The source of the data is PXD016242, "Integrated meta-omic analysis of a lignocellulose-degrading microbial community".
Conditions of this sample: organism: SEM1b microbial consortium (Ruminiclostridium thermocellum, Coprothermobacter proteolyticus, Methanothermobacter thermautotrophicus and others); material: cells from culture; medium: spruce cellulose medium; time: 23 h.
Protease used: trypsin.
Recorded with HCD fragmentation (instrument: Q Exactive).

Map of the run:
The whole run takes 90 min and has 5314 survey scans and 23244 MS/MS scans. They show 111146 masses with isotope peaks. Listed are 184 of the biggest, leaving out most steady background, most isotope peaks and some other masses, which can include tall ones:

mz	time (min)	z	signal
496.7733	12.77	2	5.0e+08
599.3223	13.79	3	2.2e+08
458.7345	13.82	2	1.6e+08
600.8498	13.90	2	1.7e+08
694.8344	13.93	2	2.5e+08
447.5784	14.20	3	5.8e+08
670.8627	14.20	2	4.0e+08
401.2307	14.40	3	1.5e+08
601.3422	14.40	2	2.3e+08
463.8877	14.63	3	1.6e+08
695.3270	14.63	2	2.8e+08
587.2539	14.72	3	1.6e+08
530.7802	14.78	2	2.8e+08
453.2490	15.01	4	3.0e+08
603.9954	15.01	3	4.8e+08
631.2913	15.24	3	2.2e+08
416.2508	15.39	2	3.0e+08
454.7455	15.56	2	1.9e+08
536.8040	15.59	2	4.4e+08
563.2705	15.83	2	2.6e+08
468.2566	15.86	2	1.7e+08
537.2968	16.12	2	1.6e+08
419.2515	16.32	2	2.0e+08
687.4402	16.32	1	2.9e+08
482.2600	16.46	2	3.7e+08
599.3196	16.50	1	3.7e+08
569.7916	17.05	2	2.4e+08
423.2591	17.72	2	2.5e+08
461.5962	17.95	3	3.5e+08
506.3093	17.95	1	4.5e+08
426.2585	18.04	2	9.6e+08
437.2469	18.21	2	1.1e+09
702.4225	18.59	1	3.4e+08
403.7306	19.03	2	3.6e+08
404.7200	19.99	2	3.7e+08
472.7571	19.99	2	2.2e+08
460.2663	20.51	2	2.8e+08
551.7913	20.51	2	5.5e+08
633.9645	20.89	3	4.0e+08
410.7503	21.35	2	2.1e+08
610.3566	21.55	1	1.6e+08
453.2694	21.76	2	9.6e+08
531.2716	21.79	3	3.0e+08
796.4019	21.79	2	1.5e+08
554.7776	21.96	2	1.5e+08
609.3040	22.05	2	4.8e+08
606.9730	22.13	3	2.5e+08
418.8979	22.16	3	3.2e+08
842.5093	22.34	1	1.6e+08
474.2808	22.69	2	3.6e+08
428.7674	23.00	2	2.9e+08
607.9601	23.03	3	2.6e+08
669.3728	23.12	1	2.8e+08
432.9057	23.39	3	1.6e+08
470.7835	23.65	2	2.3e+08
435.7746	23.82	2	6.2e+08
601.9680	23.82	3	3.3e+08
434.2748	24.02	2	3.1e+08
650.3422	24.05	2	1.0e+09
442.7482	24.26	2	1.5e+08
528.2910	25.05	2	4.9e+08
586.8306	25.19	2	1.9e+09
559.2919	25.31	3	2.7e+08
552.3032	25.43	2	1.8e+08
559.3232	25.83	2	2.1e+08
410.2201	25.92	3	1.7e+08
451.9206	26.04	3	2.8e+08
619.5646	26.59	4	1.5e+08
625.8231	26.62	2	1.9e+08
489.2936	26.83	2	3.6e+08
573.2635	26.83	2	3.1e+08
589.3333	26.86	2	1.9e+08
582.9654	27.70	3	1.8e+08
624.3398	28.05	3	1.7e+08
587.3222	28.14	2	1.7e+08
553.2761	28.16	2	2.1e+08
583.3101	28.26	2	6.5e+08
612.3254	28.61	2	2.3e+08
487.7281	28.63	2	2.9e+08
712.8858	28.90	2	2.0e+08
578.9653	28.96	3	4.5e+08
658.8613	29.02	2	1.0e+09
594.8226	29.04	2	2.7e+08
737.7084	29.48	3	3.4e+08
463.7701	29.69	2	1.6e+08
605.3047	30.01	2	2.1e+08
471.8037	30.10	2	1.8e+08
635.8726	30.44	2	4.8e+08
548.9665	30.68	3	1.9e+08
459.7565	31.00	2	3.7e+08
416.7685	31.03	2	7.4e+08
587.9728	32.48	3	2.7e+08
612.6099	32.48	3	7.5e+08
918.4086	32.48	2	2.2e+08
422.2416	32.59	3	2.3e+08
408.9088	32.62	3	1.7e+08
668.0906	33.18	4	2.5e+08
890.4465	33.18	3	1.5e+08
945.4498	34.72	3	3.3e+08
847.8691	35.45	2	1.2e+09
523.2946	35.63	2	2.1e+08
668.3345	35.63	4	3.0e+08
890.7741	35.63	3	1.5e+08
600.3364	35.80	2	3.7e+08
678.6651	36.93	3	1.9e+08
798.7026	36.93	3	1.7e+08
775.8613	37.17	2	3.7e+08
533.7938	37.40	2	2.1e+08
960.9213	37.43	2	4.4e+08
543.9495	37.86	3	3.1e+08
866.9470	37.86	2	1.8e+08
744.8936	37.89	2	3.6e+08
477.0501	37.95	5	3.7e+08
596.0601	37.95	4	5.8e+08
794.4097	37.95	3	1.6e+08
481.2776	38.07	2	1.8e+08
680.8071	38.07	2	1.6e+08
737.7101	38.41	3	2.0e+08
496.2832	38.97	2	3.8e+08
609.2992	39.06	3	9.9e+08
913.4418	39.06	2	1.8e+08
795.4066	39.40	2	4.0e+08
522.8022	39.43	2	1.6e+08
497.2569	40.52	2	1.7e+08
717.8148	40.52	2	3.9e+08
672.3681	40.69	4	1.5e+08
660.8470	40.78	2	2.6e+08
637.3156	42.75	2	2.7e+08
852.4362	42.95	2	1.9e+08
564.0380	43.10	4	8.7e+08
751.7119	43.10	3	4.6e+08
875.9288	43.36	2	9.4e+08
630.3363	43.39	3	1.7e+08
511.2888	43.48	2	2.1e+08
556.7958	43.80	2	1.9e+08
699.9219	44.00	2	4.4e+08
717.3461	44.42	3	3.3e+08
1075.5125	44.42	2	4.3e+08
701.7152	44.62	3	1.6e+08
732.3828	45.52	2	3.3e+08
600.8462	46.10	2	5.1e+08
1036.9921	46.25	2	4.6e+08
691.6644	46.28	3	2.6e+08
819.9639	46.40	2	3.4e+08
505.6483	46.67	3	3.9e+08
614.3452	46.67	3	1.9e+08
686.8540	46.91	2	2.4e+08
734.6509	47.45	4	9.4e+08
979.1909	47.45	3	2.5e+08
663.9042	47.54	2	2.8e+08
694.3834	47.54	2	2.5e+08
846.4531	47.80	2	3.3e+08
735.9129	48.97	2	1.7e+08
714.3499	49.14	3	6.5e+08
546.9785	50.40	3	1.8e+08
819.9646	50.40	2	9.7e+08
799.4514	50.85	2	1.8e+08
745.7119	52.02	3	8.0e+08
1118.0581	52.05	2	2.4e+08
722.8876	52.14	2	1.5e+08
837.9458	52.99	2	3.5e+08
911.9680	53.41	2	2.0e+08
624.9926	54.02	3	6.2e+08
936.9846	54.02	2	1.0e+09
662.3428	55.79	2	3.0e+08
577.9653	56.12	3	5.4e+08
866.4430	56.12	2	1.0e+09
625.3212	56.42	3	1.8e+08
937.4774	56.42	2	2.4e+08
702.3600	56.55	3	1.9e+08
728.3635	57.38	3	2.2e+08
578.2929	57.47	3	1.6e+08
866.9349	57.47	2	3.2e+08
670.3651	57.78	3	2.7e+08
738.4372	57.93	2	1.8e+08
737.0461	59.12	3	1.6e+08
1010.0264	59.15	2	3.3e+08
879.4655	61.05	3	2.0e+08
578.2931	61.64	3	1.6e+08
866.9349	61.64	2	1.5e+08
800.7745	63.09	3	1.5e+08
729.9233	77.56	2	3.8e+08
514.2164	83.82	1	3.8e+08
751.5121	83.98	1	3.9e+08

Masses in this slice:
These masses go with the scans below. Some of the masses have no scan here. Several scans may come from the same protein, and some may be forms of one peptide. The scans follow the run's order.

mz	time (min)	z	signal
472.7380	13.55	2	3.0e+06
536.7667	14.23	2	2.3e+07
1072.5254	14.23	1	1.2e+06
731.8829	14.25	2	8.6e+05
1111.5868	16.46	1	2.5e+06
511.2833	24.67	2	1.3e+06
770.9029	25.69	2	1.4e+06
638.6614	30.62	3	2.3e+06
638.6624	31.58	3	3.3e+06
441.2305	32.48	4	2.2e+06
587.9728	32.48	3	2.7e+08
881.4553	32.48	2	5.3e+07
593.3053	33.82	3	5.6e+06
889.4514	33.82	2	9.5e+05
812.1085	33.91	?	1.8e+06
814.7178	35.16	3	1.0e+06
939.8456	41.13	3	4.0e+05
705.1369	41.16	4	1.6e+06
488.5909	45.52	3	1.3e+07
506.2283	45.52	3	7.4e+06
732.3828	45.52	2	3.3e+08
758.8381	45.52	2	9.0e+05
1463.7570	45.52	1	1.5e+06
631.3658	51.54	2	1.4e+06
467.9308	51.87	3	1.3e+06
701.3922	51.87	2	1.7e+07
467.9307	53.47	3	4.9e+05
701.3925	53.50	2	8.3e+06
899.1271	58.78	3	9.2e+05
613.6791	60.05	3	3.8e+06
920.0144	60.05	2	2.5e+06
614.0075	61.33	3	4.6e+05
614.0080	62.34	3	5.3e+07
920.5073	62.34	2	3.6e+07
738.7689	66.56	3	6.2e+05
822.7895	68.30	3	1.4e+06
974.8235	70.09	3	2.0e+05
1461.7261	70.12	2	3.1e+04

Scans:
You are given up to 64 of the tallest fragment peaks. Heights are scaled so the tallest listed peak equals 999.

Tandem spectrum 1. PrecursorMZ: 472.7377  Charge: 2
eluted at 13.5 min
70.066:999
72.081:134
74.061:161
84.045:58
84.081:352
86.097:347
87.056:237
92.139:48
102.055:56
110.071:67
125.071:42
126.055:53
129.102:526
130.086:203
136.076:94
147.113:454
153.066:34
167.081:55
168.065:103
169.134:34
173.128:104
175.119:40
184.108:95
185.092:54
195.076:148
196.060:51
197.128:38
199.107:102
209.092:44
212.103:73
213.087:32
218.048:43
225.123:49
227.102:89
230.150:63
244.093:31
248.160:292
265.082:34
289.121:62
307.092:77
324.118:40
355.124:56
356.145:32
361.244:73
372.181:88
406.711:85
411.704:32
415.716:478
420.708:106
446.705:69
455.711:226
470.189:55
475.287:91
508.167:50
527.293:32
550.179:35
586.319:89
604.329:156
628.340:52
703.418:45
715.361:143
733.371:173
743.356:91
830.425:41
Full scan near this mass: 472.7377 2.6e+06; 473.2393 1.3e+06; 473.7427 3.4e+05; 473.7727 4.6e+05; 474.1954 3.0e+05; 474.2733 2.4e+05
Top candidate: NPEENLTK [firm, 99%]
Source protein: Fe-S oxidoreductase (COPRO5265_1239, B5Y9U8, Coprothermobacter proteolyticus)
Ions assigned: [(147.113, "y1"), (248.160, "y2"), (361.244, "y3"), (475.287, "y4"), (604.329, "y5"), (733.371, "y6"), (830.425, "y7"), (415.716, "y7^2"), (212.103, "b2"), (470.189, "b4"), (129.102, "y1-18"), (130.086, "y1-17"), (230.150, "y2-18"), (586.319, "y5-18"), (715.361, "y6-18"), (406.711, "y7-18^2"), (195.076, "b2-17"), (324.118, "b3-17"), (87.056, "a1"), (184.108, "a2"), (199.107, "int(PE-28)"), (209.092, "int(PE-18)"), (227.102, "int(PE)"), (244.093, "int(EN)"), (356.145, "int(PEE)"), (70.066, "imm(P)"), (74.061, "imm(T)"), (84.045, "imm(E-18)"), (84.081, "imm(K-17)"), (86.097, "imm(L/I)"), (102.055, "imm(E)")]

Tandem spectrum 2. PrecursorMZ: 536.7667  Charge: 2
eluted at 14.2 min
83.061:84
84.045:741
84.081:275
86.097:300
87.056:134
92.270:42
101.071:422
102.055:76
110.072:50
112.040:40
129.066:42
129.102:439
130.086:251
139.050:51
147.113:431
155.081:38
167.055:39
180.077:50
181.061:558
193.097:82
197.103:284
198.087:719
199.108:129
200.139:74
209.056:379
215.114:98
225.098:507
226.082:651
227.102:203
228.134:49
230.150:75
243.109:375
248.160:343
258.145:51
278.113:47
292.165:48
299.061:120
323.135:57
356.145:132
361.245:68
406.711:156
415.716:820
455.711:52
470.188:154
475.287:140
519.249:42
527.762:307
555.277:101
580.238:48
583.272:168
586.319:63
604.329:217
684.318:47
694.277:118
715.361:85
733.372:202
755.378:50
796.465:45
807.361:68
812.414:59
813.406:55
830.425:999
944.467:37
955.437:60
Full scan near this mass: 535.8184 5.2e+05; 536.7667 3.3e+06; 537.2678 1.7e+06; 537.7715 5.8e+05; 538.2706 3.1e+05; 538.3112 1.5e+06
Against scan 1, this peptide measures about 128.06 Da heavier. The peaks in common include that scan's y1, y2, y3, y4, y5, y6, y7 and y7^2.
Top candidate: QNPEENLTK [firm, 99%]
Source protein: Fe-S oxidoreductase (COPRO5265_1239, B5Y9U8, Coprothermobacter proteolyticus)
Ions assigned: [(147.113, "y1"), (248.160, "y2"), (361.245, "y3"), (475.287, "y4"), (604.329, "y5"), (733.372, "y6"), (830.425, "y7"), (415.716, "y7^2"), (944.467, "y8"), (243.109, "b2"), (129.102, "y1-18"), (130.086, "y1-17"), (230.150, "y2-18"), (586.319, "y5-18"), (715.361, "y6-18"), (812.414, "y7-18"), (813.406, "y7-17"), (406.711, "y7-18^2"), (225.098, "b2-18"), (226.082, "b2-17"), (323.135, "b3-17"), (580.238, "b5-18"), (694.277, "b6-18"), (807.361, "b7-18"), (101.071, "a1"), (215.114, "a2"), (527.762, "p-18^2"), (199.108, "int(PE-28)"), (200.139, "int(NL-28)"), (227.102, "int(PE)"), (228.134, "int(NL)"), (356.145, "int(PEE)"), (470.188, "int(NPEE)"), (583.272, "int(PEENL)"), (684.318, "int(PEENLT)"), (84.045, "imm(E-18)"), (84.081, "imm(K-17)"), (86.097, "imm(L/I)"), (87.056, "imm(N)"), (102.055, "imm(E)")]

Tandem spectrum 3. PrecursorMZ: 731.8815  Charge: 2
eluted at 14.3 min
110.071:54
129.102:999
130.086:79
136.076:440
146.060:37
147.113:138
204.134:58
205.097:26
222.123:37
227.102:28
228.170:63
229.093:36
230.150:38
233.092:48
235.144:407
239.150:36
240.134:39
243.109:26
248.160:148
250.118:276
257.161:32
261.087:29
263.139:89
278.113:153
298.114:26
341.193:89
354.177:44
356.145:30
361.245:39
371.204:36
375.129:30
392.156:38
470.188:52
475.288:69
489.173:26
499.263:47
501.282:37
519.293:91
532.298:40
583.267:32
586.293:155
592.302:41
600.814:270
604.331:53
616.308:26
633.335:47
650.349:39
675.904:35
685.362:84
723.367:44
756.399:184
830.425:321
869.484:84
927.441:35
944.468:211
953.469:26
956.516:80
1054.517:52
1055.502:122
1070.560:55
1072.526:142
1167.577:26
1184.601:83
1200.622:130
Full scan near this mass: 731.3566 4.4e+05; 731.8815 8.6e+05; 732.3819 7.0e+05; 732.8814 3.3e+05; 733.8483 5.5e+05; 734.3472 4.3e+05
Against scan 2, the neutral mass is about 390.23 Da heavier. Shared peaks include that scan's y1, y2, y3, y4, y5, y7 and y8. Moved by the same mass: that scan's b2 to 633.335 (b5 here).
Top candidate: YVKQNPEENLTK [firm, 99%]
Source protein: Fe-S oxidoreductase (COPRO5265_1239, B5Y9U8, Coprothermobacter proteolyticus)
Ions assigned: [(147.113, "y1"), (248.160, "y2"), (361.245, "y3"), (475.288, "y4"), (604.331, "y5"), (830.425, "y7"), (944.468, "y8"), (1072.526, "y9"), (1200.622, "y10"), (600.814, "y10^2"), (650.349, "y11^2"), (263.139, "b2"), (519.293, "b4"), (633.335, "b5"), (129.102, "y1-18"), (130.086, "y1-17"), (230.150, "y2-18"), (927.441, "y8-17"), (1054.517, "y9-18"), (1055.502, "y9-17"), (592.302, "y10-17^2"), (501.282, "b4-18"), (616.308, "b5-17"), (235.144, "a2"), (723.367, "p-17^2"), (227.102, "int(PE)"), (228.170, "int(VK)"), (243.109, "int(QN)"), (257.161, "int(KQ)"), (356.145, "int(PEE)"), (371.204, "int(KQN)"), (470.188, "int(NPEE)"), (136.076, "imm(Y)")]

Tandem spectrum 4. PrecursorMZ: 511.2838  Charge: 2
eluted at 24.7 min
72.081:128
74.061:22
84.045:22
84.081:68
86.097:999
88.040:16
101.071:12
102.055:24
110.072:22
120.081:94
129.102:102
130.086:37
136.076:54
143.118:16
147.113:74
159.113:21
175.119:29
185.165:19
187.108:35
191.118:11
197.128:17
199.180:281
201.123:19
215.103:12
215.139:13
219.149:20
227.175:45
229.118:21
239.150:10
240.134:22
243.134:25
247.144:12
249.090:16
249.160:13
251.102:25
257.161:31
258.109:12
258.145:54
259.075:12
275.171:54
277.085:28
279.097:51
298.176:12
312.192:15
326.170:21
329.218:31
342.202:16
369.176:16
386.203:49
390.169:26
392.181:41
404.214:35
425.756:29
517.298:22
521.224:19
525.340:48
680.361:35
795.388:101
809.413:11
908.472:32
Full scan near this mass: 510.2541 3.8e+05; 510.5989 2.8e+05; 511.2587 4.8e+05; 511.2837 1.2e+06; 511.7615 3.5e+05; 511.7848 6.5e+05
Top candidate: IIDYIEQK [firm, 99%]
Source protein: Leucine--tRNA ligase (leuS, A3DEU0, Acetivibrio thermocellus)
Ions assigned: [(147.113, "y1"), (275.171, "y2"), (404.214, "y3"), (517.298, "y4"), (680.361, "y5"), (795.388, "y6"), (908.472, "y7"), (227.175, "b2"), (342.202, "b3"), (129.102, "y1-18"), (130.086, "y1-17"), (257.161, "y2-18"), (258.145, "y2-17"), (386.203, "y3-18"), (199.180, "a2"), (201.123, "int(ID-28)"), (215.139, "int(IE-28)"), (229.118, "int(ID)"), (243.134, "int(IE)"), (251.102, "int(DY-28)"), (258.109, "int(EQ)"), (279.097, "int(DY)"), (392.181, "int(IDY)"), (521.224, "int(DYIE)"), (84.045, "imm(E-18)"), (84.081, "imm(K-17)"), (86.097, "imm(L/I)"), (88.040, "imm(D)"), (101.071, "imm(Q)"), (102.055, "imm(E)"), (136.076, "imm(Y)")]

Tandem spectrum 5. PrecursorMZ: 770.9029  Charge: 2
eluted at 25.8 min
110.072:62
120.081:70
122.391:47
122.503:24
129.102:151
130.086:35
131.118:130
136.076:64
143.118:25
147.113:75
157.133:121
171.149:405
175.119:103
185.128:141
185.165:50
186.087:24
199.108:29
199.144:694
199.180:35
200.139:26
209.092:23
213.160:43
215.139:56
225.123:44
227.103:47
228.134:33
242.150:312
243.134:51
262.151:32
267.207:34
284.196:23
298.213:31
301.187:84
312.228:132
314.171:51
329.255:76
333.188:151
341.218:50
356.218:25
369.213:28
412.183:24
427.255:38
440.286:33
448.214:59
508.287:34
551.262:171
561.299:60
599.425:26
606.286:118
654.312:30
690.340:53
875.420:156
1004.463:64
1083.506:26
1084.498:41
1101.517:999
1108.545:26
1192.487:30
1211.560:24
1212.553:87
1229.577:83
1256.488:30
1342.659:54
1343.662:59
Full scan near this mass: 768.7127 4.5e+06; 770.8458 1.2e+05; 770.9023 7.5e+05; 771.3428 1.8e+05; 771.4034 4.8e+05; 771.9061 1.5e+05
Top candidate: VVIQPEGQELDASR [firm, 99%]
Source protein: Leucine--tRNA ligase (leuS, A3DEU0, Acetivibrio thermocellus)
Ions assigned: [(175.119, "y1"), (262.151, "y2"), (333.188, "y3"), (448.214, "y4"), (561.299, "y5"), (690.340, "y6"), (875.420, "y8"), (1004.463, "y9"), (1101.517, "y10"), (551.262, "y10^2"), (1229.577, "y11"), (1342.659, "y12"), (199.144, "b2"), (312.228, "b3"), (440.286, "b4"), (1083.506, "y10-18"), (1084.498, "y10-17"), (1211.560, "y11-18"), (1212.553, "y11-17"), (606.286, "y11-18^2"), (171.149, "a2"), (185.165, "int(VI-28)"), (186.087, "int(GQ)"), (199.108, "int(PE-28)"), (209.092, "int(PE-18)"), (213.160, "int(VI)"), (215.139, "int(EL-28)"), (225.123, "int(EL-18)"), (227.103, "int(PE)"), (242.150, "int(IQ)"), (243.134, "int(EL)"), (341.218, "int(VIQ)"), (412.183, "int(QPEG)"), (654.312, "int(PEGQEL)"), (1343.662, "y12 iso1")]

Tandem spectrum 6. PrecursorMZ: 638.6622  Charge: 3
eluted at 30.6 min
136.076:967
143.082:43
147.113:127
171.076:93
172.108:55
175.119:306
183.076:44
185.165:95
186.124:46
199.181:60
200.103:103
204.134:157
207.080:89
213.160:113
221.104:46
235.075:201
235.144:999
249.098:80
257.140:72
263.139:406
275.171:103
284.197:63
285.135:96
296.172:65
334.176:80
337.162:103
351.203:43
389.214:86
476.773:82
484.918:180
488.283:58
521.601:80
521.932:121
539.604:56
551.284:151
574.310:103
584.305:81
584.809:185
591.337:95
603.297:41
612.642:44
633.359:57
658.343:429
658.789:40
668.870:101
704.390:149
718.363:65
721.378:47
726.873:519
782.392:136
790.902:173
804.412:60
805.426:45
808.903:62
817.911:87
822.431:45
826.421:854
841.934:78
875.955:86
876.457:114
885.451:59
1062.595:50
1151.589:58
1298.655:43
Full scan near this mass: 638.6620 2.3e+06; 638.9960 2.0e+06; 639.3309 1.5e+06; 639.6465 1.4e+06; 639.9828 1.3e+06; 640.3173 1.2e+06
Top candidate: YVAQHFSELTFP[Oxidation]FRR [fair, 70%]
Source protein: Histidine--tRNA ligase (hisS, A0A1H3BG48, Tepidimicrobium xylanilyticum), if the peptide is right
Ions assigned: [(175.119, "y1"), (591.337, "y4"), (296.172, "y4^2"), (476.773, "y7^2"), (584.809, "y9^2"), (658.343, "y10^2"), (726.873, "y11^2"), (790.902, "y12^2"), (826.421, "y13^2"), (551.284, "y13^3"), (875.955, "y14^2"), (584.305, "y14^3"), (263.139, "b2"), (334.176, "b3"), (574.310, "y4-17"), (721.378, "y5-17"), (822.431, "y6-17"), (1151.589, "y9-17"), (1298.655, "y10-17"), (718.363, "y11-17^2"), (782.392, "y12-17^2"), (817.911, "y13-17^2"), (235.144, "a2"), (172.108, "int(AQ-28)"), (200.103, "int(AQ)"), (257.140, "int(HF-28)"), (285.135, "int(HF)"), (337.162, "int(AQH)"), (136.076, "imm(Y)"), (876.457, "y14^2 iso1")]

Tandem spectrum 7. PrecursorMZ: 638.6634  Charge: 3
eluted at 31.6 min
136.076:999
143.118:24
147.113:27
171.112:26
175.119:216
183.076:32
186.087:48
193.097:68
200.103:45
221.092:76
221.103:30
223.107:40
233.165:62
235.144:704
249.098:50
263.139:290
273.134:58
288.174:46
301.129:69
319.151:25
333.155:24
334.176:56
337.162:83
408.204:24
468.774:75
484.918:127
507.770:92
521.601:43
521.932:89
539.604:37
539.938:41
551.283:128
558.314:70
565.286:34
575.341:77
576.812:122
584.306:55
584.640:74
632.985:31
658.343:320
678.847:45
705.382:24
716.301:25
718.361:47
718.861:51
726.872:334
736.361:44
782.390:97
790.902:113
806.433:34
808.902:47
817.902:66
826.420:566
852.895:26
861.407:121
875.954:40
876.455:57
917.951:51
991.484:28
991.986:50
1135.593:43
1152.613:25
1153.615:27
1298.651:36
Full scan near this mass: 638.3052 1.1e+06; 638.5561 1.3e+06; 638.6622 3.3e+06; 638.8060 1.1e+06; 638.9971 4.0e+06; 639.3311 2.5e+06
Top candidate: no reliable match

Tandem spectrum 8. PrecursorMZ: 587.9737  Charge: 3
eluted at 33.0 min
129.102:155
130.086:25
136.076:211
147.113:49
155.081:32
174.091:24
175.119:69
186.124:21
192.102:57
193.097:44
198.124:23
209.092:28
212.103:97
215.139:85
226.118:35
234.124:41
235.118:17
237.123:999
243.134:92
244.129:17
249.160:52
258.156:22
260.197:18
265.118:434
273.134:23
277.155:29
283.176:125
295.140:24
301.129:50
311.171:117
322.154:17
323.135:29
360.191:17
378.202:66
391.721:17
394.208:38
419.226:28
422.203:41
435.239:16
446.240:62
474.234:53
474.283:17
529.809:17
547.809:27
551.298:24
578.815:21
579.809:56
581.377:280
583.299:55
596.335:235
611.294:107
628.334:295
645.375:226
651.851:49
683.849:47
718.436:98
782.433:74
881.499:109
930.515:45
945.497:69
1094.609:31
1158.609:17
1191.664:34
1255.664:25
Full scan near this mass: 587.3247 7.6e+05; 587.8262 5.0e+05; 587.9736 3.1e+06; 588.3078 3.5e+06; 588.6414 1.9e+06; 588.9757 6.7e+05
Top candidate: TYLEPGGVYHPLIM[Oxidation]R [firm, 99%]
Source protein: Fe-S oxidoreductase (COPRO5265_1239, B5Y9U8, Coprothermobacter proteolyticus)
Ions assigned: [(175.119, "y1"), (322.154, "y2"), (435.239, "y3"), (645.375, "y5"), (782.433, "y6"), (391.721, "y6^2"), (945.497, "y7"), (551.298, "y9^2"), (1158.609, "y10"), (579.809, "y10^2"), (1255.664, "y11"), (628.334, "y11^2"), (265.118, "b2"), (378.202, "b3"), (258.156, "y2-64"), (581.377, "y5-64"), (718.436, "y6-64"), (881.499, "y7-64"), (1094.609, "y10-64"), (547.809, "y10-64^2"), (1191.664, "y11-64"), (596.335, "y11-64^2"), (683.849, "y12-18^2"), (360.191, "b3-18"), (237.123, "a2"), (155.081, "int(PG)"), (212.103, "int(PGG)"), (215.139, "int(LE-28)"), (235.118, "int(HP)"), (243.134, "int(LE)"), (249.160, "int(YL-28)"), (273.134, "int(YH-28)"), (277.155, "int(YL)"), (301.129, "int(YH)"), (311.171, "int(PGGV)"), (474.234, "int(PGGVY)"), (611.294, "int(PGGVYH)"), (136.076, "imm(Y)")]

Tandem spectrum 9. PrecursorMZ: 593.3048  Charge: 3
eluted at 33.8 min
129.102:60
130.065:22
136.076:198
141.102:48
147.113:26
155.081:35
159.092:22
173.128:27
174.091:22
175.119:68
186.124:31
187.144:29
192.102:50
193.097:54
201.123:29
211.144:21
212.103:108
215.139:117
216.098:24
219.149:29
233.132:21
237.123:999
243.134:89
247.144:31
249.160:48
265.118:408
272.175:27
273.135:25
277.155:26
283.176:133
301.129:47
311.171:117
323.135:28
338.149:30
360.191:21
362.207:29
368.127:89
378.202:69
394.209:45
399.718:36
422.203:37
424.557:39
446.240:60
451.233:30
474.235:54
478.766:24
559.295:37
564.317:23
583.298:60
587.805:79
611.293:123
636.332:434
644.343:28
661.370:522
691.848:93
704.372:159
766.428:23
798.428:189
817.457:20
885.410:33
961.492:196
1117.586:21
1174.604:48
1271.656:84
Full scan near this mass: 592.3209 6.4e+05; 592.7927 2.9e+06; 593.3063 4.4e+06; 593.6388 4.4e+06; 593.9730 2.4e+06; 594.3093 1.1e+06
Relative to scan 8, this peptide measures about 15.99 Da heavier. The peaks in common include scan 8's b2, b3 and y1. Moved by the same mass, divided by the ion's charge: scan 8's y2 to 338.149, y3 to 451.233, y5 to 661.370, y6 to 798.428, y6^2 to 399.718.
Top candidate: TYLEPGGVYHPLIM[Dioxidation]R [good, 90%]
Source protein: Fe-S oxidoreductase (COPRO5265_1239, B5Y9U8, Coprothermobacter proteolyticus)
Ions assigned: [(175.119, "y1"), (338.149, "y2"), (451.233, "y3"), (564.317, "y4"), (661.370, "y5"), (798.428, "y6"), (399.718, "y6^2"), (961.492, "y7"), (1117.586, "y9"), (559.295, "y9^2"), (1174.604, "y10"), (587.805, "y10^2"), (1271.656, "y11"), (636.332, "y11^2"), (265.118, "b2"), (378.202, "b3"), (644.343, "y5-17"), (691.848, "y12-18^2"), (360.191, "b3-18"), (237.123, "a2"), (155.081, "int(PG)"), (211.144, "int(PL)"), (212.103, "int(PGG)"), (215.139, "int(LE-28)"), (243.134, "int(LE)"), (249.160, "int(YL-28)"), (273.135, "int(YH-28)"), (277.155, "int(YL)"), (301.129, "int(YH)"), (311.171, "int(PGGV)"), (474.235, "int(PGGVY)"), (611.293, "int(PGGVYH)"), (136.076, "imm(Y)")]

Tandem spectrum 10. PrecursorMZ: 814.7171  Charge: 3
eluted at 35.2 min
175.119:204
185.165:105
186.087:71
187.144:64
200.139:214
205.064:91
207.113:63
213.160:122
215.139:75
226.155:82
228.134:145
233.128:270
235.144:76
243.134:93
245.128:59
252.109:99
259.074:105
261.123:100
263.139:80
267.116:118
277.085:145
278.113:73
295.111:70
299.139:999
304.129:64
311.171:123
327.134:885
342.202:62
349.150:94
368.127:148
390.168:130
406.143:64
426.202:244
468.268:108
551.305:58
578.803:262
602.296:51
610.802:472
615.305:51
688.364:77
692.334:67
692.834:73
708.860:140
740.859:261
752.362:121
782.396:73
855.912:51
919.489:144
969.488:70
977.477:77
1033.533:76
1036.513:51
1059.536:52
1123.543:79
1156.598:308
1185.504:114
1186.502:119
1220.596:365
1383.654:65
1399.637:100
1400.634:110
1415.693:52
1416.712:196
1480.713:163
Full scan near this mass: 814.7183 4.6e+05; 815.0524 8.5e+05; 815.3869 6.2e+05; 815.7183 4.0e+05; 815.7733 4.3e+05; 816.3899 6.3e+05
Top candidate: YYVLEM[Oxidation]FPYPSGNLHM[Oxidation]GHVR [firm, 99%]
Source protein: Leucine--tRNA ligase (leuS, A3DEU0, Acetivibrio thermocellus)
Ions assigned: [(175.119, "y1"), (468.268, "y4"), (615.305, "y5"), (752.362, "y6"), (1036.513, "y9"), (1123.543, "y10"), (1220.596, "y11"), (610.802, "y11^2"), (1383.654, "y12"), (692.334, "y12^2"), (1480.713, "y13"), (740.859, "y13^2"), (327.134, "b2"), (426.202, "b3"), (551.305, "y5-64"), (688.364, "y6-64"), (1156.598, "y11-64"), (578.803, "y11-64^2"), (1416.712, "y13-64"), (708.860, "y13-64^2"), (299.139, "a2"), (185.165, "int(VL-28)"), (200.139, "int(NL-28)"), (205.064, "int(M[Oxidation]G)"), (213.160, "int(VL)"), (215.139, "int(LE-28)"), (228.134, "int(NL)"), (233.128, "int(PY-28)"), (235.144, "int(YV-28)"), (243.134, "int(LE)"), (245.128, "int(FP)"), (259.074, "int(EM[Oxidation]-18)"), (261.123, "int(PY)"), (263.139, "int(YV)"), (267.116, "int(M[Oxidation]F-28)"), (277.085, "int(EM[Oxidation])"), (295.111, "int(M[Oxidation]F)"), (342.202, "int(VLE)"), (390.168, "int(LEM[Oxidation])"), (692.834, "y12^2 iso1")]

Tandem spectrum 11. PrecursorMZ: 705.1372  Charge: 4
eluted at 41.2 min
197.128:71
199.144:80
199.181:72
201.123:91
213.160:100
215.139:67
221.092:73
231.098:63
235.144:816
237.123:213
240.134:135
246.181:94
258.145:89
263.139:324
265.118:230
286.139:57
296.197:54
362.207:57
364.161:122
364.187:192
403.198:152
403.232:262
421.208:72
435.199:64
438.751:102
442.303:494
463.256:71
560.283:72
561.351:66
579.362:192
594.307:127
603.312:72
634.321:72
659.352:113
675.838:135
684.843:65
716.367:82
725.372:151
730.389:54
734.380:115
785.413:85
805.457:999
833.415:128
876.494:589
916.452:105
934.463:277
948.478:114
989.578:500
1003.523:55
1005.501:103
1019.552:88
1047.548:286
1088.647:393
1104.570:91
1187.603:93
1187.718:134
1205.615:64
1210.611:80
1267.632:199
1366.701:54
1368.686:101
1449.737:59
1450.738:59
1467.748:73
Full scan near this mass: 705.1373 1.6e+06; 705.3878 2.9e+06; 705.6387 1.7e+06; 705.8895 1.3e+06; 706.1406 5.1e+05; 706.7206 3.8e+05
Top candidate: VYTTRPDTIYGVTYVVIAPEHPVVK [firm, 99%]
Source protein: Leucine--tRNA ligase (leuS, A3DEU0, Acetivibrio thermocellus)
Ions assigned: [(246.181, "y2"), (442.303, "y4"), (579.362, "y5"), (805.457, "y7"), (403.232, "y7^2"), (876.494, "y8"), (438.751, "y8^2"), (989.578, "y9"), (1088.647, "y10"), (1187.718, "y11"), (263.139, "b2"), (364.187, "b3"), (833.415, "b7"), (934.463, "b8"), (1047.548, "b9"), (1210.611, "b10"), (1267.632, "b11"), (634.321, "b11^2"), (1366.701, "b12"), (1467.748, "b13"), (734.380, "b13^2"), (916.452, "b8-18"), (1449.737, "b13-18"), (725.372, "b13-18^2"), (235.144, "a2"), (1019.552, "a9"), (197.128, "int(PV)"), (199.144, "int(VV)"), (201.123, "int(VT)"), (213.160, "int(VI)"), (215.139, "int(TI)"), (221.092, "int(YG)"), (237.123, "int(YT-28)"), (240.134, "int(GVT-18)"), (258.145, "int(GVT)"), (265.118, "int(YT)"), (296.197, "int(PVV)"), (362.207, "int(YVV)"), (364.161, "int(PEH)"), (421.208, "int(YGVT)"), (435.199, "int(APEH)"), (463.256, "int(VTYV)"), (560.283, "int(PEHPV)"), (659.352, "int(PEHPVV)"), (1450.738, "b13-18 iso1")]

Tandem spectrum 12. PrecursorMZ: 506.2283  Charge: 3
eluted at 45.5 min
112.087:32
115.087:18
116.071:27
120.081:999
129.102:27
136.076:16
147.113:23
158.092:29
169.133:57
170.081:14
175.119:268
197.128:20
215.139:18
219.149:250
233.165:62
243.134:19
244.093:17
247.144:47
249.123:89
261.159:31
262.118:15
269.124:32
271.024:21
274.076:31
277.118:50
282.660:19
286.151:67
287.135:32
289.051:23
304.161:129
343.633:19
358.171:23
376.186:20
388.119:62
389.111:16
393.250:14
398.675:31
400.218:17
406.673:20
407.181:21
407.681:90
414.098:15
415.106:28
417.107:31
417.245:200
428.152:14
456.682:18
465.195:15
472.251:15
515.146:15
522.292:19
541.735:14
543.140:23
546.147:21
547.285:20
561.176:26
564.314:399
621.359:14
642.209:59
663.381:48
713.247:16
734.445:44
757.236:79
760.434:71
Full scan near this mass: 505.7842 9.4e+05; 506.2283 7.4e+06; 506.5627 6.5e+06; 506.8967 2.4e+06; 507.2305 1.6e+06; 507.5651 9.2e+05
Top candidate: VFNEVDPVFLER and an iron(III) ion in place of three protons (+52.911 Da), position not fixed by the fragments [good, 90%]
Source protein: Fe-S oxidoreductase (COPRO5265_1239, B5Y9U8, Coprothermobacter proteolyticus)
Ions assigned: [(175.119, "y1"), (304.161, "y2"), (417.245, "y3"), (564.314, "y4"), (282.660, "y4^2"), (663.381, "y5"), (760.434, "y6"), (247.144, "b2"), (543.140, "b4"), (642.209, "b5"), (757.236, "b6"), (158.092, "y1-17"), (286.151, "y2-18"), (287.135, "y2-17"), (400.218, "y3-17"), (547.285, "y4-17"), (219.149, "a2"), (515.146, "a4"), (169.133, "int(PV-28)"), (197.128, "int(PV)"), (215.139, "int(LE-28)"), (233.165, "int(FL-28)"), (243.134, "int(LE)"), (261.159, "int(FL)"), (262.118, "int(FN)"), (112.087, "imm(R-17)"), (120.081, "imm(F)")]

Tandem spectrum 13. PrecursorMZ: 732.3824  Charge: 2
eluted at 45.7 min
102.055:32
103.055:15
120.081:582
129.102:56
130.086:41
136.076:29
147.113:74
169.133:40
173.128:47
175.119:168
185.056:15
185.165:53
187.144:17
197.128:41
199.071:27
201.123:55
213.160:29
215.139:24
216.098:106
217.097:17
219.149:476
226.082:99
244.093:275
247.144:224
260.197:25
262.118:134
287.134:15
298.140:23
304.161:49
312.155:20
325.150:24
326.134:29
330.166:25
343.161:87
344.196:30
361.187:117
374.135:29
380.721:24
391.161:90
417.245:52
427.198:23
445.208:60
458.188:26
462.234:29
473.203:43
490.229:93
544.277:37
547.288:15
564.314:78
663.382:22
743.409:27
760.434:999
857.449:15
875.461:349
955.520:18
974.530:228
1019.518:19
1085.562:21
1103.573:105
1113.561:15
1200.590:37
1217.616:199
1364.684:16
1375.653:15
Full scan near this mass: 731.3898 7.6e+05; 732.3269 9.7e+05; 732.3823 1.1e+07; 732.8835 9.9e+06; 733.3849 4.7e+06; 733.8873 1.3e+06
Relative to scan 12, this peptide measures about 52.91 Da lighter. Recurring here: scan 12's b2, y1, y2, y3, y4, y5 and y6. Moved by the same mass: that scan's b4 to 490.229.
Top candidate: VFNEVDPVFLER [firm, 99%]
Source protein: Fe-S oxidoreductase (COPRO5265_1239, B5Y9U8, Coprothermobacter proteolyticus)
Ions assigned: [(175.119, "y1"), (304.161, "y2"), (417.245, "y3"), (564.314, "y4"), (663.382, "y5"), (760.434, "y6"), (380.721, "y6^2"), (875.461, "y7"), (974.530, "y8"), (1103.573, "y9"), (1217.616, "y10"), (1364.684, "y11"), (247.144, "b2"), (361.187, "b3"), (490.229, "b4"), (287.134, "y2-17"), (547.288, "y4-17"), (743.409, "y6-17"), (857.449, "y7-18"), (1085.562, "y9-18"), (1200.590, "y10-17"), (473.203, "b4-17"), (219.149, "a2"), (462.234, "a4"), (169.133, "int(PV-28)"), (197.128, "int(PV)"), (216.098, "int(NE-28)"), (226.082, "int(NE-18)"), (244.093, "int(NE)"), (262.118, "int(FN)"), (312.155, "int(VDP)"), (325.150, "int(NEV-18)"), (343.161, "int(NEV)"), (344.196, "int(PVF)"), (391.161, "int(FNE)"), (458.188, "int(NEVD)"), (102.055, "imm(E)"), (120.081, "imm(F)")]

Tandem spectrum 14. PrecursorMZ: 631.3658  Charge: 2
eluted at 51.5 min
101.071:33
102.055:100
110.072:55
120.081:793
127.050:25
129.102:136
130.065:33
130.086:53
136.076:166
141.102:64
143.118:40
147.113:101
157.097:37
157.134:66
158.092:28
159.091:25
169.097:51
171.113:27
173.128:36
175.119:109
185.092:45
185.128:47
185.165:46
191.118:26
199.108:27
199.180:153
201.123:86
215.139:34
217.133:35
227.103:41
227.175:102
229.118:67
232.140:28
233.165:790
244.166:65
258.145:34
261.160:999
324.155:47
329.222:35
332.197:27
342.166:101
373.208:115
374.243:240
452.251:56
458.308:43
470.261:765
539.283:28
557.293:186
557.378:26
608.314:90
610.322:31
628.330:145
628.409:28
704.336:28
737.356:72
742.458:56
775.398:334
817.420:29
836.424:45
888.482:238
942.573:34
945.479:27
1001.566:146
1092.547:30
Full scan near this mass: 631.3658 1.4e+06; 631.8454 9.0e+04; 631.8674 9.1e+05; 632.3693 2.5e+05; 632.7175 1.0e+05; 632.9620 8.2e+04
Top candidate: LFILFASPPEK [firm, 99%]
Source protein: Leucine--tRNA ligase (leuS, A3DEU0, Acetivibrio thermocellus)
Ions assigned: [(147.113, "y1"), (373.208, "y3"), (470.261, "y4"), (557.293, "y5"), (628.330, "y6"), (775.398, "y7"), (888.482, "y8"), (1001.566, "y9"), (261.160, "b2"), (374.243, "b3"), (129.102, "y1-18"), (130.086, "y1-17"), (258.145, "y2-18"), (452.251, "y4-18"), (539.283, "y5-18"), (610.322, "y6-18"), (233.165, "a2"), (157.097, "int(SP-28)"), (185.092, "int(SP)"), (199.108, "int(PE-28)"), (199.180, "int(IL-28)"), (227.103, "int(PE)"), (227.175, "int(IL)"), (324.155, "int(PPE)"), (332.197, "int(LFA)"), (102.055, "imm(E)"), (120.081, "imm(F)")]

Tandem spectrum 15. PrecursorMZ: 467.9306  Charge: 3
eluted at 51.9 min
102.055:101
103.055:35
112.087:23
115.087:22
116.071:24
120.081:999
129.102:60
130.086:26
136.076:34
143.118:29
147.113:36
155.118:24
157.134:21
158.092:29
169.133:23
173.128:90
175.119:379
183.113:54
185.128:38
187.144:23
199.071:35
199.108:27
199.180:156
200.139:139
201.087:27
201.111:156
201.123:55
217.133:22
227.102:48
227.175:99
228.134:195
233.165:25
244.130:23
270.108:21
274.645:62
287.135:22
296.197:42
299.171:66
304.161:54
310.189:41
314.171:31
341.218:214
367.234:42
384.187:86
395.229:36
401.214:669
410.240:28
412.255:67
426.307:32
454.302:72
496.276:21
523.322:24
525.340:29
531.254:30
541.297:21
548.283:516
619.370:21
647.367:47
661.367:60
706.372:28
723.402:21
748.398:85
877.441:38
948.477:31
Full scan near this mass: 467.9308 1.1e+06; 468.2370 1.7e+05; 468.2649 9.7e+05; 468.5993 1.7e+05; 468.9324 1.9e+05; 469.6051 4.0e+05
Top candidate: ILNLAESLFPER [firm, 99%]
Source protein: Fe-S oxidoreductase (COPRO5265_1239, B5Y9U8, Coprothermobacter proteolyticus)
Ions assigned: [(175.119, "y1"), (304.161, "y2"), (401.214, "y3"), (201.111, "y3^2"), (548.283, "y4"), (274.645, "y4^2"), (661.367, "y5"), (748.398, "y6"), (877.441, "y7"), (948.477, "y8"), (227.175, "b2"), (341.218, "b3"), (454.302, "b4"), (525.340, "b5"), (158.092, "y1-17"), (287.135, "y2-17"), (384.187, "y3-17"), (531.254, "y4-17"), (723.402, "b7-18"), (199.180, "a2"), (426.307, "a4"), (157.134, "int(LA-28)"), (173.128, "int(SL-28)"), (183.113, "int(SL-18)"), (185.128, "int(LA)"), (199.108, "int(PE-28)"), (200.139, "int(LN-28)"), (201.087, "int(AE)"), (201.123, "int(SL)"), (227.102, "int(PE)"), (228.134, "int(LN)"), (299.171, "int(NLA)"), (314.171, "int(LAE)"), (412.255, "int(LNLA)"), (102.055, "imm(E)"), (112.087, "imm(R-17)"), (120.081, "imm(F)")]

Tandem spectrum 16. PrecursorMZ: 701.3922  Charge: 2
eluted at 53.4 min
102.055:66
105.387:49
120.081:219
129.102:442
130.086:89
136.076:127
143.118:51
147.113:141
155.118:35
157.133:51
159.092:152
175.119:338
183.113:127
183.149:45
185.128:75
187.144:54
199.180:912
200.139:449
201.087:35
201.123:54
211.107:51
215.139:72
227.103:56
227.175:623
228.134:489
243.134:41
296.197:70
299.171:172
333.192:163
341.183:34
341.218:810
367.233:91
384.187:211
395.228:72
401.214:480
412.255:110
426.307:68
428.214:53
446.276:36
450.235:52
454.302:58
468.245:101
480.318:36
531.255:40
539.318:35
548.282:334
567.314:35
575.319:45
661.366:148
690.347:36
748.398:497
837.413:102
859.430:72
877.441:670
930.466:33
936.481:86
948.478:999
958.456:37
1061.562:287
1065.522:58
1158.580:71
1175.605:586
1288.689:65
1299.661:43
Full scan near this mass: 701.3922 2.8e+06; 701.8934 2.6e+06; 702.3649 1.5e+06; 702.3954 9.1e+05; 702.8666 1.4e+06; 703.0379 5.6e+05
Same neutral mass as scan 15, at another charge, but 2 min later. The peaks in common include that scan's b4, y1, y3, y4, y5, y6, y7 and y8.
Top candidate: ILNLAESLFPER [firm, 99%]
Source protein: Fe-S oxidoreductase (COPRO5265_1239, B5Y9U8, Coprothermobacter proteolyticus)
Ions assigned: [(175.119, "y1"), (401.214, "y3"), (548.282, "y4"), (661.366, "y5"), (748.398, "y6"), (877.441, "y7"), (948.478, "y8"), (1061.562, "y9"), (1175.605, "y10"), (1288.689, "y11"), (227.175, "b2"), (341.218, "b3"), (454.302, "b4"), (384.187, "y3-17"), (531.255, "y4-17"), (859.430, "y7-18"), (930.466, "y8-18"), (1158.580, "y10-17"), (199.180, "a2"), (426.307, "a4"), (157.133, "int(LA-28)"), (183.113, "int(SL-18)"), (185.128, "int(LA)"), (200.139, "int(LN-28)"), (201.087, "int(AE)"), (201.123, "int(SL)"), (227.103, "int(PE)"), (228.134, "int(LN)"), (299.171, "int(NLA)"), (412.255, "int(LNLA)"), (428.214, "int(NLAE)"), (102.055, "imm(E)"), (120.081, "imm(F)")]

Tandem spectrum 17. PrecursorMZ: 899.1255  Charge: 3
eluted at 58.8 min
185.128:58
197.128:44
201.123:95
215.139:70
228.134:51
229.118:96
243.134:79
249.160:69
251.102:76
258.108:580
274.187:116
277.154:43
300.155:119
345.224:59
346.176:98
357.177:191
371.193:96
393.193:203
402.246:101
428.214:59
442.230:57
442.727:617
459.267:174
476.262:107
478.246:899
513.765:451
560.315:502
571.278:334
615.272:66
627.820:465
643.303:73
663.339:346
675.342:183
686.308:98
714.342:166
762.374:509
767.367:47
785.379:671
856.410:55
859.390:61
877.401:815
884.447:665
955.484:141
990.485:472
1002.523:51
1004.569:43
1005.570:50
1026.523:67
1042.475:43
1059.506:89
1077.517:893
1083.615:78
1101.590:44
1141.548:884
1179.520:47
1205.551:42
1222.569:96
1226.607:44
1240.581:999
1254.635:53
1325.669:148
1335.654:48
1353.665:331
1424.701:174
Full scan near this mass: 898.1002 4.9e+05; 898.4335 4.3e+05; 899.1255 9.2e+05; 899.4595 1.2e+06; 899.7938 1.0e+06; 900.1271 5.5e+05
Top candidate: unassigned

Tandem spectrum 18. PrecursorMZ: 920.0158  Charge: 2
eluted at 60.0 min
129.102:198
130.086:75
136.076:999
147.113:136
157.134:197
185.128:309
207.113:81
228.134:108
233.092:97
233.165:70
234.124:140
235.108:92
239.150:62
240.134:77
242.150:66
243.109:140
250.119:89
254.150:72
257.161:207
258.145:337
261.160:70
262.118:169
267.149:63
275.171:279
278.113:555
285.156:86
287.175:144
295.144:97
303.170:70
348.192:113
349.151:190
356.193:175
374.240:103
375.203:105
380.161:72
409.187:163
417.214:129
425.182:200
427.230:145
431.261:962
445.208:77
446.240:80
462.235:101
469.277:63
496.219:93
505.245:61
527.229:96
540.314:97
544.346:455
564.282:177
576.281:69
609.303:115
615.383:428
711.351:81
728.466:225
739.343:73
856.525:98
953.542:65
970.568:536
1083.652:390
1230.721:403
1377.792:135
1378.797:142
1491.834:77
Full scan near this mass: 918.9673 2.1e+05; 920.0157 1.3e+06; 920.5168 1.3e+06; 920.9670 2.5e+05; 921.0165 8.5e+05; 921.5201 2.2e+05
Top candidate: LAYNFFINQLAIGVQK [firm, 99%]
Source protein: Fe-S oxidoreductase (COPRO5265_1239, B5Y9U8, Coprothermobacter proteolyticus)
Ions assigned: [(147.113, "y1"), (275.171, "y2"), (374.240, "y3"), (431.261, "y4"), (544.346, "y5"), (615.383, "y6"), (728.466, "y7"), (856.525, "y8"), (970.568, "y9"), (1083.652, "y10"), (1230.721, "y11"), (1377.792, "y12"), (1491.834, "y13"), (185.128, "b2"), (348.192, "b3"), (462.235, "b4"), (609.303, "b5"), (129.102, "y1-18"), (130.086, "y1-17"), (257.161, "y2-18"), (258.145, "y2-17"), (953.542, "y9-17"), (445.208, "b4-17"), (739.343, "b6-17"), (157.134, "a2"), (207.113, "int(AY-28)"), (228.134, "int(IN)"), (233.165, "int(FI-28)"), (234.124, "int(NF-28)"), (235.108, "int(AY)"), (242.150, "int(QL)"), (243.109, "int(NQ)"), (250.119, "int(YN-28)"), (261.160, "int(FI)"), (262.118, "int(NF)"), (267.149, "int(FF-28)"), (278.113, "int(YN)"), (285.156, "int(GVQ)"), (295.144, "int(FF)"), (349.151, "int(AYN)"), (356.193, "int(INQ)"), (375.203, "int(FIN)"), (409.187, "int(NFF)"), (425.182, "int(YNF)"), (427.230, "int(NQLA)"), (469.277, "int(INQL)"), (496.219, "int(AYNF)"), (136.076, "imm(Y)"), (1378.797, "y12 iso1")]

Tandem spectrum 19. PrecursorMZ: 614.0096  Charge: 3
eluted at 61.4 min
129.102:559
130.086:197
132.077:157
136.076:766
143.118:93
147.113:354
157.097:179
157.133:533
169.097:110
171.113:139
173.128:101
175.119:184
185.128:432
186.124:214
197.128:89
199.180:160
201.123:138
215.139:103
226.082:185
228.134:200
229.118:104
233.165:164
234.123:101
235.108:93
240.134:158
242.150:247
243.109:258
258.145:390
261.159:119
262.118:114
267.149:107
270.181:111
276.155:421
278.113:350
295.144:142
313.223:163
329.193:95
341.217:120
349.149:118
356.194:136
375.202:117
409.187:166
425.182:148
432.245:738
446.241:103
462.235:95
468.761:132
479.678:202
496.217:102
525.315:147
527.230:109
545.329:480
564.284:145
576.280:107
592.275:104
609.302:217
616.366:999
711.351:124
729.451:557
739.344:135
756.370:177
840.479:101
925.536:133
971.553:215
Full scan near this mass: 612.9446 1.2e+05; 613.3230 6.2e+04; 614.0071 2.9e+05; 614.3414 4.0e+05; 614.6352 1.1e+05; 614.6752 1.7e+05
Compared with scan 18, this peptide measures about 0.99 Da heavier. Recurring here: that scan's b2, b4, b5 and y1. Moved by the same mass: scan 18's y2 to 276.155, y4 to 432.245, y5 to 545.329, y6 to 616.366, y7 to 729.451.
Top candidate: LAYNFFINQLAIGVQ[Deamidated]K [firm, 99%]
Source protein: Fe-S oxidoreductase (COPRO5265_1239, B5Y9U8, Coprothermobacter proteolyticus)
Ions assigned: [(147.113, "y1"), (276.155, "y2"), (432.245, "y4"), (545.329, "y5"), (616.366, "y6"), (729.451, "y7"), (971.553, "y9"), (185.128, "b2"), (462.235, "b4"), (609.302, "b5"), (756.370, "b6"), (129.102, "y1-18"), (130.086, "y1-17"), (258.145, "y2-18"), (840.479, "y8-17"), (592.275, "b5-17"), (739.344, "b6-17"), (157.133, "a2"), (143.118, "int(IG-28)"), (157.097, "int(GV)"), (171.113, "int(IG)"), (201.123, "int(VQ[Deamidated]-28)"), (228.134, "int(IN)"), (229.118, "int(VQ[Deamidated])"), (233.165, "int(FI-28)"), (234.123, "int(NF-28)"), (235.108, "int(AY)"), (242.150, "int(QL)"), (243.109, "int(NQ)"), (261.159, "int(FI)"), (262.118, "int(NF)"), (267.149, "int(FF-28)"), (270.181, "int(IGV)"), (278.113, "int(YN)"), (295.144, "int(FF)"), (341.217, "int(AIGV)"), (349.149, "int(AYN)"), (356.194, "int(INQ)"), (375.202, "int(FIN)"), (409.187, "int(NFF)"), (425.182, "int(YNF)"), (496.217, "int(AYNF)"), (136.076, "imm(Y)")]

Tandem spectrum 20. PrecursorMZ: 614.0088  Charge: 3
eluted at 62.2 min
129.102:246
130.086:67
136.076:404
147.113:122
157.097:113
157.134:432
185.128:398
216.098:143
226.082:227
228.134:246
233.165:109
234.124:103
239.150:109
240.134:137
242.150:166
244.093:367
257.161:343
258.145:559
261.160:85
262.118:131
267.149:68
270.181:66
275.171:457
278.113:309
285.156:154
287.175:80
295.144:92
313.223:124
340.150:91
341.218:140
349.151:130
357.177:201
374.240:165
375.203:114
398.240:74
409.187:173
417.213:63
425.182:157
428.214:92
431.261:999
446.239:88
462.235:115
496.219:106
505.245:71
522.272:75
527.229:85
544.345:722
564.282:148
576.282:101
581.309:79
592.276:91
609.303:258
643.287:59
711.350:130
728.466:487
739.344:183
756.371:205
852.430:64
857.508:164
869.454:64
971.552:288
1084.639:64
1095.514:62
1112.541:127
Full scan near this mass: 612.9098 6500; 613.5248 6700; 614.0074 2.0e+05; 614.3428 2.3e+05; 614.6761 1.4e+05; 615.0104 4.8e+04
The same precursor as scan 19. A modification may sit on another residue here, which would move the fragments between the two sites. The peaks in common include that scan's b2, b4, b5, b6, y1 and y9.
Top candidate: LAYNFFINQ[Deamidated]LAIGVQK [good, 95%]
Source protein: Fe-S oxidoreductase (COPRO5265_1239, B5Y9U8, Coprothermobacter proteolyticus)
Ions assigned: [(147.113, "y1"), (275.171, "y2"), (374.240, "y3"), (431.261, "y4"), (544.345, "y5"), (728.466, "y7"), (857.508, "y8"), (971.552, "y9"), (1084.639, "y10"), (185.128, "b2"), (462.235, "b4"), (609.303, "b5"), (756.371, "b6"), (869.454, "b7"), (1112.541, "b9"), (129.102, "y1-18"), (130.086, "y1-17"), (257.161, "y2-18"), (258.145, "y2-17"), (592.276, "b5-17"), (739.344, "b6-17"), (852.430, "b7-17"), (1095.514, "b9-17"), (157.134, "a2"), (581.309, "a5"), (157.097, "int(GV)"), (216.098, "int(NQ[Deamidated]-28)"), (228.134, "int(IN)"), (233.165, "int(FI-28)"), (234.124, "int(NF-28)"), (242.150, "int(AIG)"), (244.093, "int(NQ[Deamidated])"), (261.160, "int(FI)"), (262.118, "int(NF)"), (267.149, "int(FF-28)"), (270.181, "int(IGV)"), (278.113, "int(YN)"), (285.156, "int(GVQ)"), (295.144, "int(FF)"), (341.218, "int(AIGV)"), (349.151, "int(AYN)"), (357.177, "int(INQ[Deamidated])"), (375.203, "int(FIN)"), (398.240, "int(IGVQ)"), (409.187, "int(NFF)"), (425.182, "int(YNF)"), (428.214, "int(NQ[Deamidated]LA)"), (496.219, "int(AYNF)"), (522.272, "int(NFFI)"), (136.076, "imm(Y)")]

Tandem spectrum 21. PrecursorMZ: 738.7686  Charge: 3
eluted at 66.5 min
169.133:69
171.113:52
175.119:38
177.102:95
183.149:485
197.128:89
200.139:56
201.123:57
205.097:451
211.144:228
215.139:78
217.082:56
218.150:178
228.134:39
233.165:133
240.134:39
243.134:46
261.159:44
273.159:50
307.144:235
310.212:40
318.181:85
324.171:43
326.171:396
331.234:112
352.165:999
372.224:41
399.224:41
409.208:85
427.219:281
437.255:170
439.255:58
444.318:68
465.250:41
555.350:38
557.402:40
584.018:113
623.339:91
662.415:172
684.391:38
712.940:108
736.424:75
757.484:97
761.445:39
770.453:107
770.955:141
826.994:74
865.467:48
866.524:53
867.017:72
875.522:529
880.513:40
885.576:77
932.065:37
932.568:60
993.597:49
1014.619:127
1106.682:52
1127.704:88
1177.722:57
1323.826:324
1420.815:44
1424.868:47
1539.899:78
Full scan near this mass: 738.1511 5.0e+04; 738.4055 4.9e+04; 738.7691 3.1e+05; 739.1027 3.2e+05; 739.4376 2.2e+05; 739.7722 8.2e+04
Top candidate: FGFLPIDTPVIEKAE[Methyl]VLLAK [tentative, 55%]
Source protein: Histidine--tRNA ligase (hisS, A0A1H3BG48, Tepidimicrobium xylanilyticum), if the peptide is right
Ions assigned: [(218.150, "y2"), (331.234, "y3"), (444.318, "y4"), (757.484, "y7"), (885.576, "y8"), (1014.619, "y9"), (1127.704, "y10"), (1323.826, "y12"), (662.415, "y12^2"), (1424.868, "y13"), (712.940, "y13^2"), (1539.899, "y14"), (770.453, "y14^2"), (826.994, "y15^2"), (875.522, "y16^2"), (932.065, "y17^2"), (205.097, "b2"), (352.165, "b3"), (465.250, "b4"), (200.139, "y2-18"), (201.123, "y2-17"), (555.350, "y10-18^2"), (761.445, "y14-18^2"), (866.524, "y16-18^2"), (177.102, "a2"), (324.171, "a3"), (437.255, "a4"), (169.133, "int(PV-28)"), (183.149, "int(LP-28)"), (197.128, "int(PV)"), (211.144, "int(LP)"), (215.139, "int(IE-28)"), (217.082, "int(DT)"), (233.165, "int(FL-28)"), (243.134, "int(IE)"), (261.159, "int(FL)"), (310.212, "int(PVI)"), (318.181, "int(GFL)"), (326.171, "int(PID)"), (427.219, "int(PIDT)"), (439.255, "int(LPID)"), (623.339, "int(PIDTPV)"), (770.955, "y14^2 iso1"), (932.568, "y17^2 iso1")]

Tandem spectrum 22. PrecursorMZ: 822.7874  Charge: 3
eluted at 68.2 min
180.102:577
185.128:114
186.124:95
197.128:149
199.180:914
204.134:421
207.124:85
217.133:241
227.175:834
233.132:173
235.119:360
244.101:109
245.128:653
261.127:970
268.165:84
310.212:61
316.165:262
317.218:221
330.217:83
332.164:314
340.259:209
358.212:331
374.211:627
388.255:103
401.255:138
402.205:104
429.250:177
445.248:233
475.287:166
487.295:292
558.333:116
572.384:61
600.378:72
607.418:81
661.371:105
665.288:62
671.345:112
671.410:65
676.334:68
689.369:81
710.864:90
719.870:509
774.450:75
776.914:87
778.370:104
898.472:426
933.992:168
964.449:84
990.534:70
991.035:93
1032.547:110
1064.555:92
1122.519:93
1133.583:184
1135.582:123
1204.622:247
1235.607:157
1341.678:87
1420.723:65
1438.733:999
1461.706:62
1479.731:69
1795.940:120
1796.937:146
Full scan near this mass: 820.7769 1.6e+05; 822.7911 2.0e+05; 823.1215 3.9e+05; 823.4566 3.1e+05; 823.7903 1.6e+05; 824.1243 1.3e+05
Top candidate: LIIM[Oxidation]LAPFIPHATEELWSAIGK [firm, 99%]
Source protein: Leucine--tRNA ligase (leuS, A3DEU0, Acetivibrio thermocellus)
Ions assigned: [(204.134, "y2"), (317.218, "y3"), (388.255, "y4"), (475.287, "y5"), (661.371, "y6"), (774.450, "y7"), (1133.583, "y10"), (1204.622, "y11"), (1341.678, "y12"), (671.345, "y12^2"), (1438.733, "y13"), (719.870, "y13^2"), (1795.940, "y16"), (898.472, "y16^2"), (933.992, "y17^2"), (990.534, "y18^2"), (227.175, "b2"), (340.259, "b3"), (487.295, "b4"), (600.378, "b5"), (671.410, "b6"), (186.124, "y2-18"), (1420.723, "y13-18"), (710.864, "y13-18^2"), (607.418, "b6-64"), (199.180, "a2"), (572.384, "a5"), (185.128, "int(LA)"), (207.124, "int(PH-28)"), (217.133, "int(PF-28)"), (233.132, "int(IM[Oxidation]-28)"), (235.119, "int(PH)"), (245.128, "int(PF)"), (261.127, "int(IM[Oxidation])"), (316.165, "int(APF)"), (332.164, "int(M[Oxidation]LA)"), (358.212, "int(PFI)"), (374.211, "int(IIM[Oxidation])"), (429.250, "int(LAPF)"), (445.248, "int(IM[Oxidation]LA)"), (665.288, "int(PHATEE)"), (991.035, "y18^2 iso1"), (1796.937, "y16 iso1")]

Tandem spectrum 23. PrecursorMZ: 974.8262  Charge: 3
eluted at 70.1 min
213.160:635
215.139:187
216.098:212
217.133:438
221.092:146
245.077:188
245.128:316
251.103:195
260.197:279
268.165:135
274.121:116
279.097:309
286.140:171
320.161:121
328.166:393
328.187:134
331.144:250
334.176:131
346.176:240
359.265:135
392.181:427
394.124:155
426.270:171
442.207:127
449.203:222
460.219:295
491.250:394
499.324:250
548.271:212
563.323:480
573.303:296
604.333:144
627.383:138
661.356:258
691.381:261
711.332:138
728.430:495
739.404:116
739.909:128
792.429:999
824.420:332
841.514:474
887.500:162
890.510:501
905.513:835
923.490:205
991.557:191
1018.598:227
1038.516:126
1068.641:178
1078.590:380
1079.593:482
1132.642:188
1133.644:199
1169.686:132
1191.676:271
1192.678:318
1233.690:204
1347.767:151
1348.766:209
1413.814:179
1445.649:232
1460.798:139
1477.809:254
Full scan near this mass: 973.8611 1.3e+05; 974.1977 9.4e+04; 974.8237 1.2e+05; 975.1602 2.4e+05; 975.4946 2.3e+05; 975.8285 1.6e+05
Top candidate: VLYDLGYVDYDEPFTNLLTQGM[Oxidation]VLK [firm, 99%]
Source protein: Leucine--tRNA ligase (leuS, A3DEU0, Acetivibrio thermocellus)
Ions assigned: [(260.197, "y2"), (359.265, "y3"), (563.323, "y5"), (691.381, "y6"), (792.429, "y7"), (905.513, "y8"), (1018.598, "y9"), (1132.642, "y10"), (1233.690, "y11"), (1477.809, "y13"), (739.404, "y13^2"), (213.160, "b2"), (491.250, "b4"), (604.333, "b5"), (661.356, "b6"), (824.420, "b7"), (923.490, "b8"), (1038.516, "b9"), (1445.649, "b12"), (499.324, "y5-64"), (627.383, "y6-64"), (728.430, "y7-64"), (841.514, "y8-64"), (887.500, "y8-18"), (1068.641, "y10-64"), (1169.686, "y11-64"), (1413.814, "y13-64"), (286.140, "int(DLG)"), (320.161, "int(GYV)"), (328.166, "int(PFT-18)"), (334.176, "int(LGY)"), (346.176, "int(PFT)"), (392.181, "int(LYD)"), (394.124, "int(DYD)"), (449.203, "int(YDLG)"), (460.219, "int(PFTN)"), (573.303, "int(PFTNL)"), (739.909, "y13^2 iso1"), (1133.644, "y10 iso1")]

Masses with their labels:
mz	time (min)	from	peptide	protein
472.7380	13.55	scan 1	NPEENLTK	Fe-S oxidoreductase (B5Y9U8)
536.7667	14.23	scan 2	QNPEENLTK	Fe-S oxidoreductase (B5Y9U8)
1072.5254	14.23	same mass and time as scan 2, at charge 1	QNPEENLTK	Fe-S oxidoreductase (B5Y9U8)
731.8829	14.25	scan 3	YVKQNPEENLTK	Fe-S oxidoreductase (B5Y9U8)
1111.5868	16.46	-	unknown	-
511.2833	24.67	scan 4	IIDYIEQK	leuS
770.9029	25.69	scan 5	VVIQPEGQELDASR	leuS
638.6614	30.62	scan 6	YVAQHFSELTFP[Oxidation]FRR (uncertain)	hisS, if the peptide is right
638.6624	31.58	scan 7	unknown	-
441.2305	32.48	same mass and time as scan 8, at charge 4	TYLEPGGVYHPLIM[Oxidation]R	Fe-S oxidoreductase (B5Y9U8)
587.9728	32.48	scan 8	TYLEPGGVYHPLIM[Oxidation]R	Fe-S oxidoreductase (B5Y9U8)
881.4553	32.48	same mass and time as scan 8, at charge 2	TYLEPGGVYHPLIM[Oxidation]R	Fe-S oxidoreductase (B5Y9U8)
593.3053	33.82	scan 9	TYLEPGGVYHPLIM[Dioxidation]R	Fe-S oxidoreductase (B5Y9U8)
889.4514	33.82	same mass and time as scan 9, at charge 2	TYLEPGGVYHPLIM[Dioxidation]R	Fe-S oxidoreductase (B5Y9U8)
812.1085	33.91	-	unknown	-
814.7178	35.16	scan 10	YYVLEM[Oxidation]FPYPSGNLHM[Oxidation]GHVR	leuS
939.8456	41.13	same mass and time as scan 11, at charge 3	VYTTRPDTIYGVTYVVIAPEHPVVK	leuS
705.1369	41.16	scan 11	VYTTRPDTIYGVTYVVIAPEHPVVK	leuS
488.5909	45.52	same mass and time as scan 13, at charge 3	VFNEVDPVFLER	Fe-S oxidoreductase (B5Y9U8)
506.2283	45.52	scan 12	VFNEVDPVFLER + an iron(III) ion in place of three protons (+52.911 Da) (site open)	Fe-S oxidoreductase (B5Y9U8)
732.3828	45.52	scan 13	VFNEVDPVFLER	Fe-S oxidoreductase (B5Y9U8)
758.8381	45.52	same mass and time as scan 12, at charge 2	VFNEVDPVFLER, carrying an iron(III) ion in place of three protons (+52.911 Da) at an undetermined site	Fe-S oxidoreductase (B5Y9U8)
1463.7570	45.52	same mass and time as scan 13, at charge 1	VFNEVDPVFLER	Fe-S oxidoreductase (B5Y9U8)
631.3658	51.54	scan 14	LFILFASPPEK	leuS
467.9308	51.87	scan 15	ILNLAESLFPER	Fe-S oxidoreductase (B5Y9U8)
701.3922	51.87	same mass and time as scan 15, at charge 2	ILNLAESLFPER	Fe-S oxidoreductase (B5Y9U8)
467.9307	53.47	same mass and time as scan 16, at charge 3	ILNLAESLFPER	Fe-S oxidoreductase (B5Y9U8)
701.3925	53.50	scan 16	ILNLAESLFPER	Fe-S oxidoreductase (B5Y9U8)
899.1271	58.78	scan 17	unknown	-
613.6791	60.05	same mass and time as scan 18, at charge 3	LAYNFFINQLAIGVQK	Fe-S oxidoreductase (B5Y9U8)
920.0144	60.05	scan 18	LAYNFFINQLAIGVQK	Fe-S oxidoreductase (B5Y9U8)
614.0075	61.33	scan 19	LAYNFFINQLAIGVQ[Deamidated]K	Fe-S oxidoreductase (B5Y9U8)
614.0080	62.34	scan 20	LAYNFFINQ[Deamidated]LAIGVQK	Fe-S oxidoreductase (B5Y9U8)
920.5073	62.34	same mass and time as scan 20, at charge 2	LAYNFFINQ[Deamidated]LAIGVQK	Fe-S oxidoreductase (B5Y9U8)
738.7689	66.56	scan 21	FGFLPIDTPVIEKAE[Methyl]VLLAK (uncertain)	hisS, if the peptide is right
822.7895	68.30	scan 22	LIIM[Oxidation]LAPFIPHATEELWSAIGK	leuS
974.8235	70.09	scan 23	VLYDLGYVDYDEPFTNLLTQGM[Oxidation]VLK	leuS
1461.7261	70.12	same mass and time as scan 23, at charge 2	VLYDLGYVDYDEPFTNLLTQGM[Oxidation]VLK	leuS

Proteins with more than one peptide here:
- Scans 1, 2, 3, 8, 9, 12, 13, 15, 16, 18, 19 and 20: 7 peptides of Fe-S oxidoreductase (COPRO5265_1239, B5Y9U8, Coprothermobacter proteolyticus). These scans cover residues 18-41 and 51-93 of its 477 residues.
- Scans 4, 5, 10, 11, 14, 22 and 23: 7 peptides of Leucine--tRNA ligase (leuS, A3DEU0, Acetivibrio thermocellus). These scans cover residues 33-52, 243-267, 359-372, 401-408, 552-576, 605-615 and 722-743 of its 825 residues.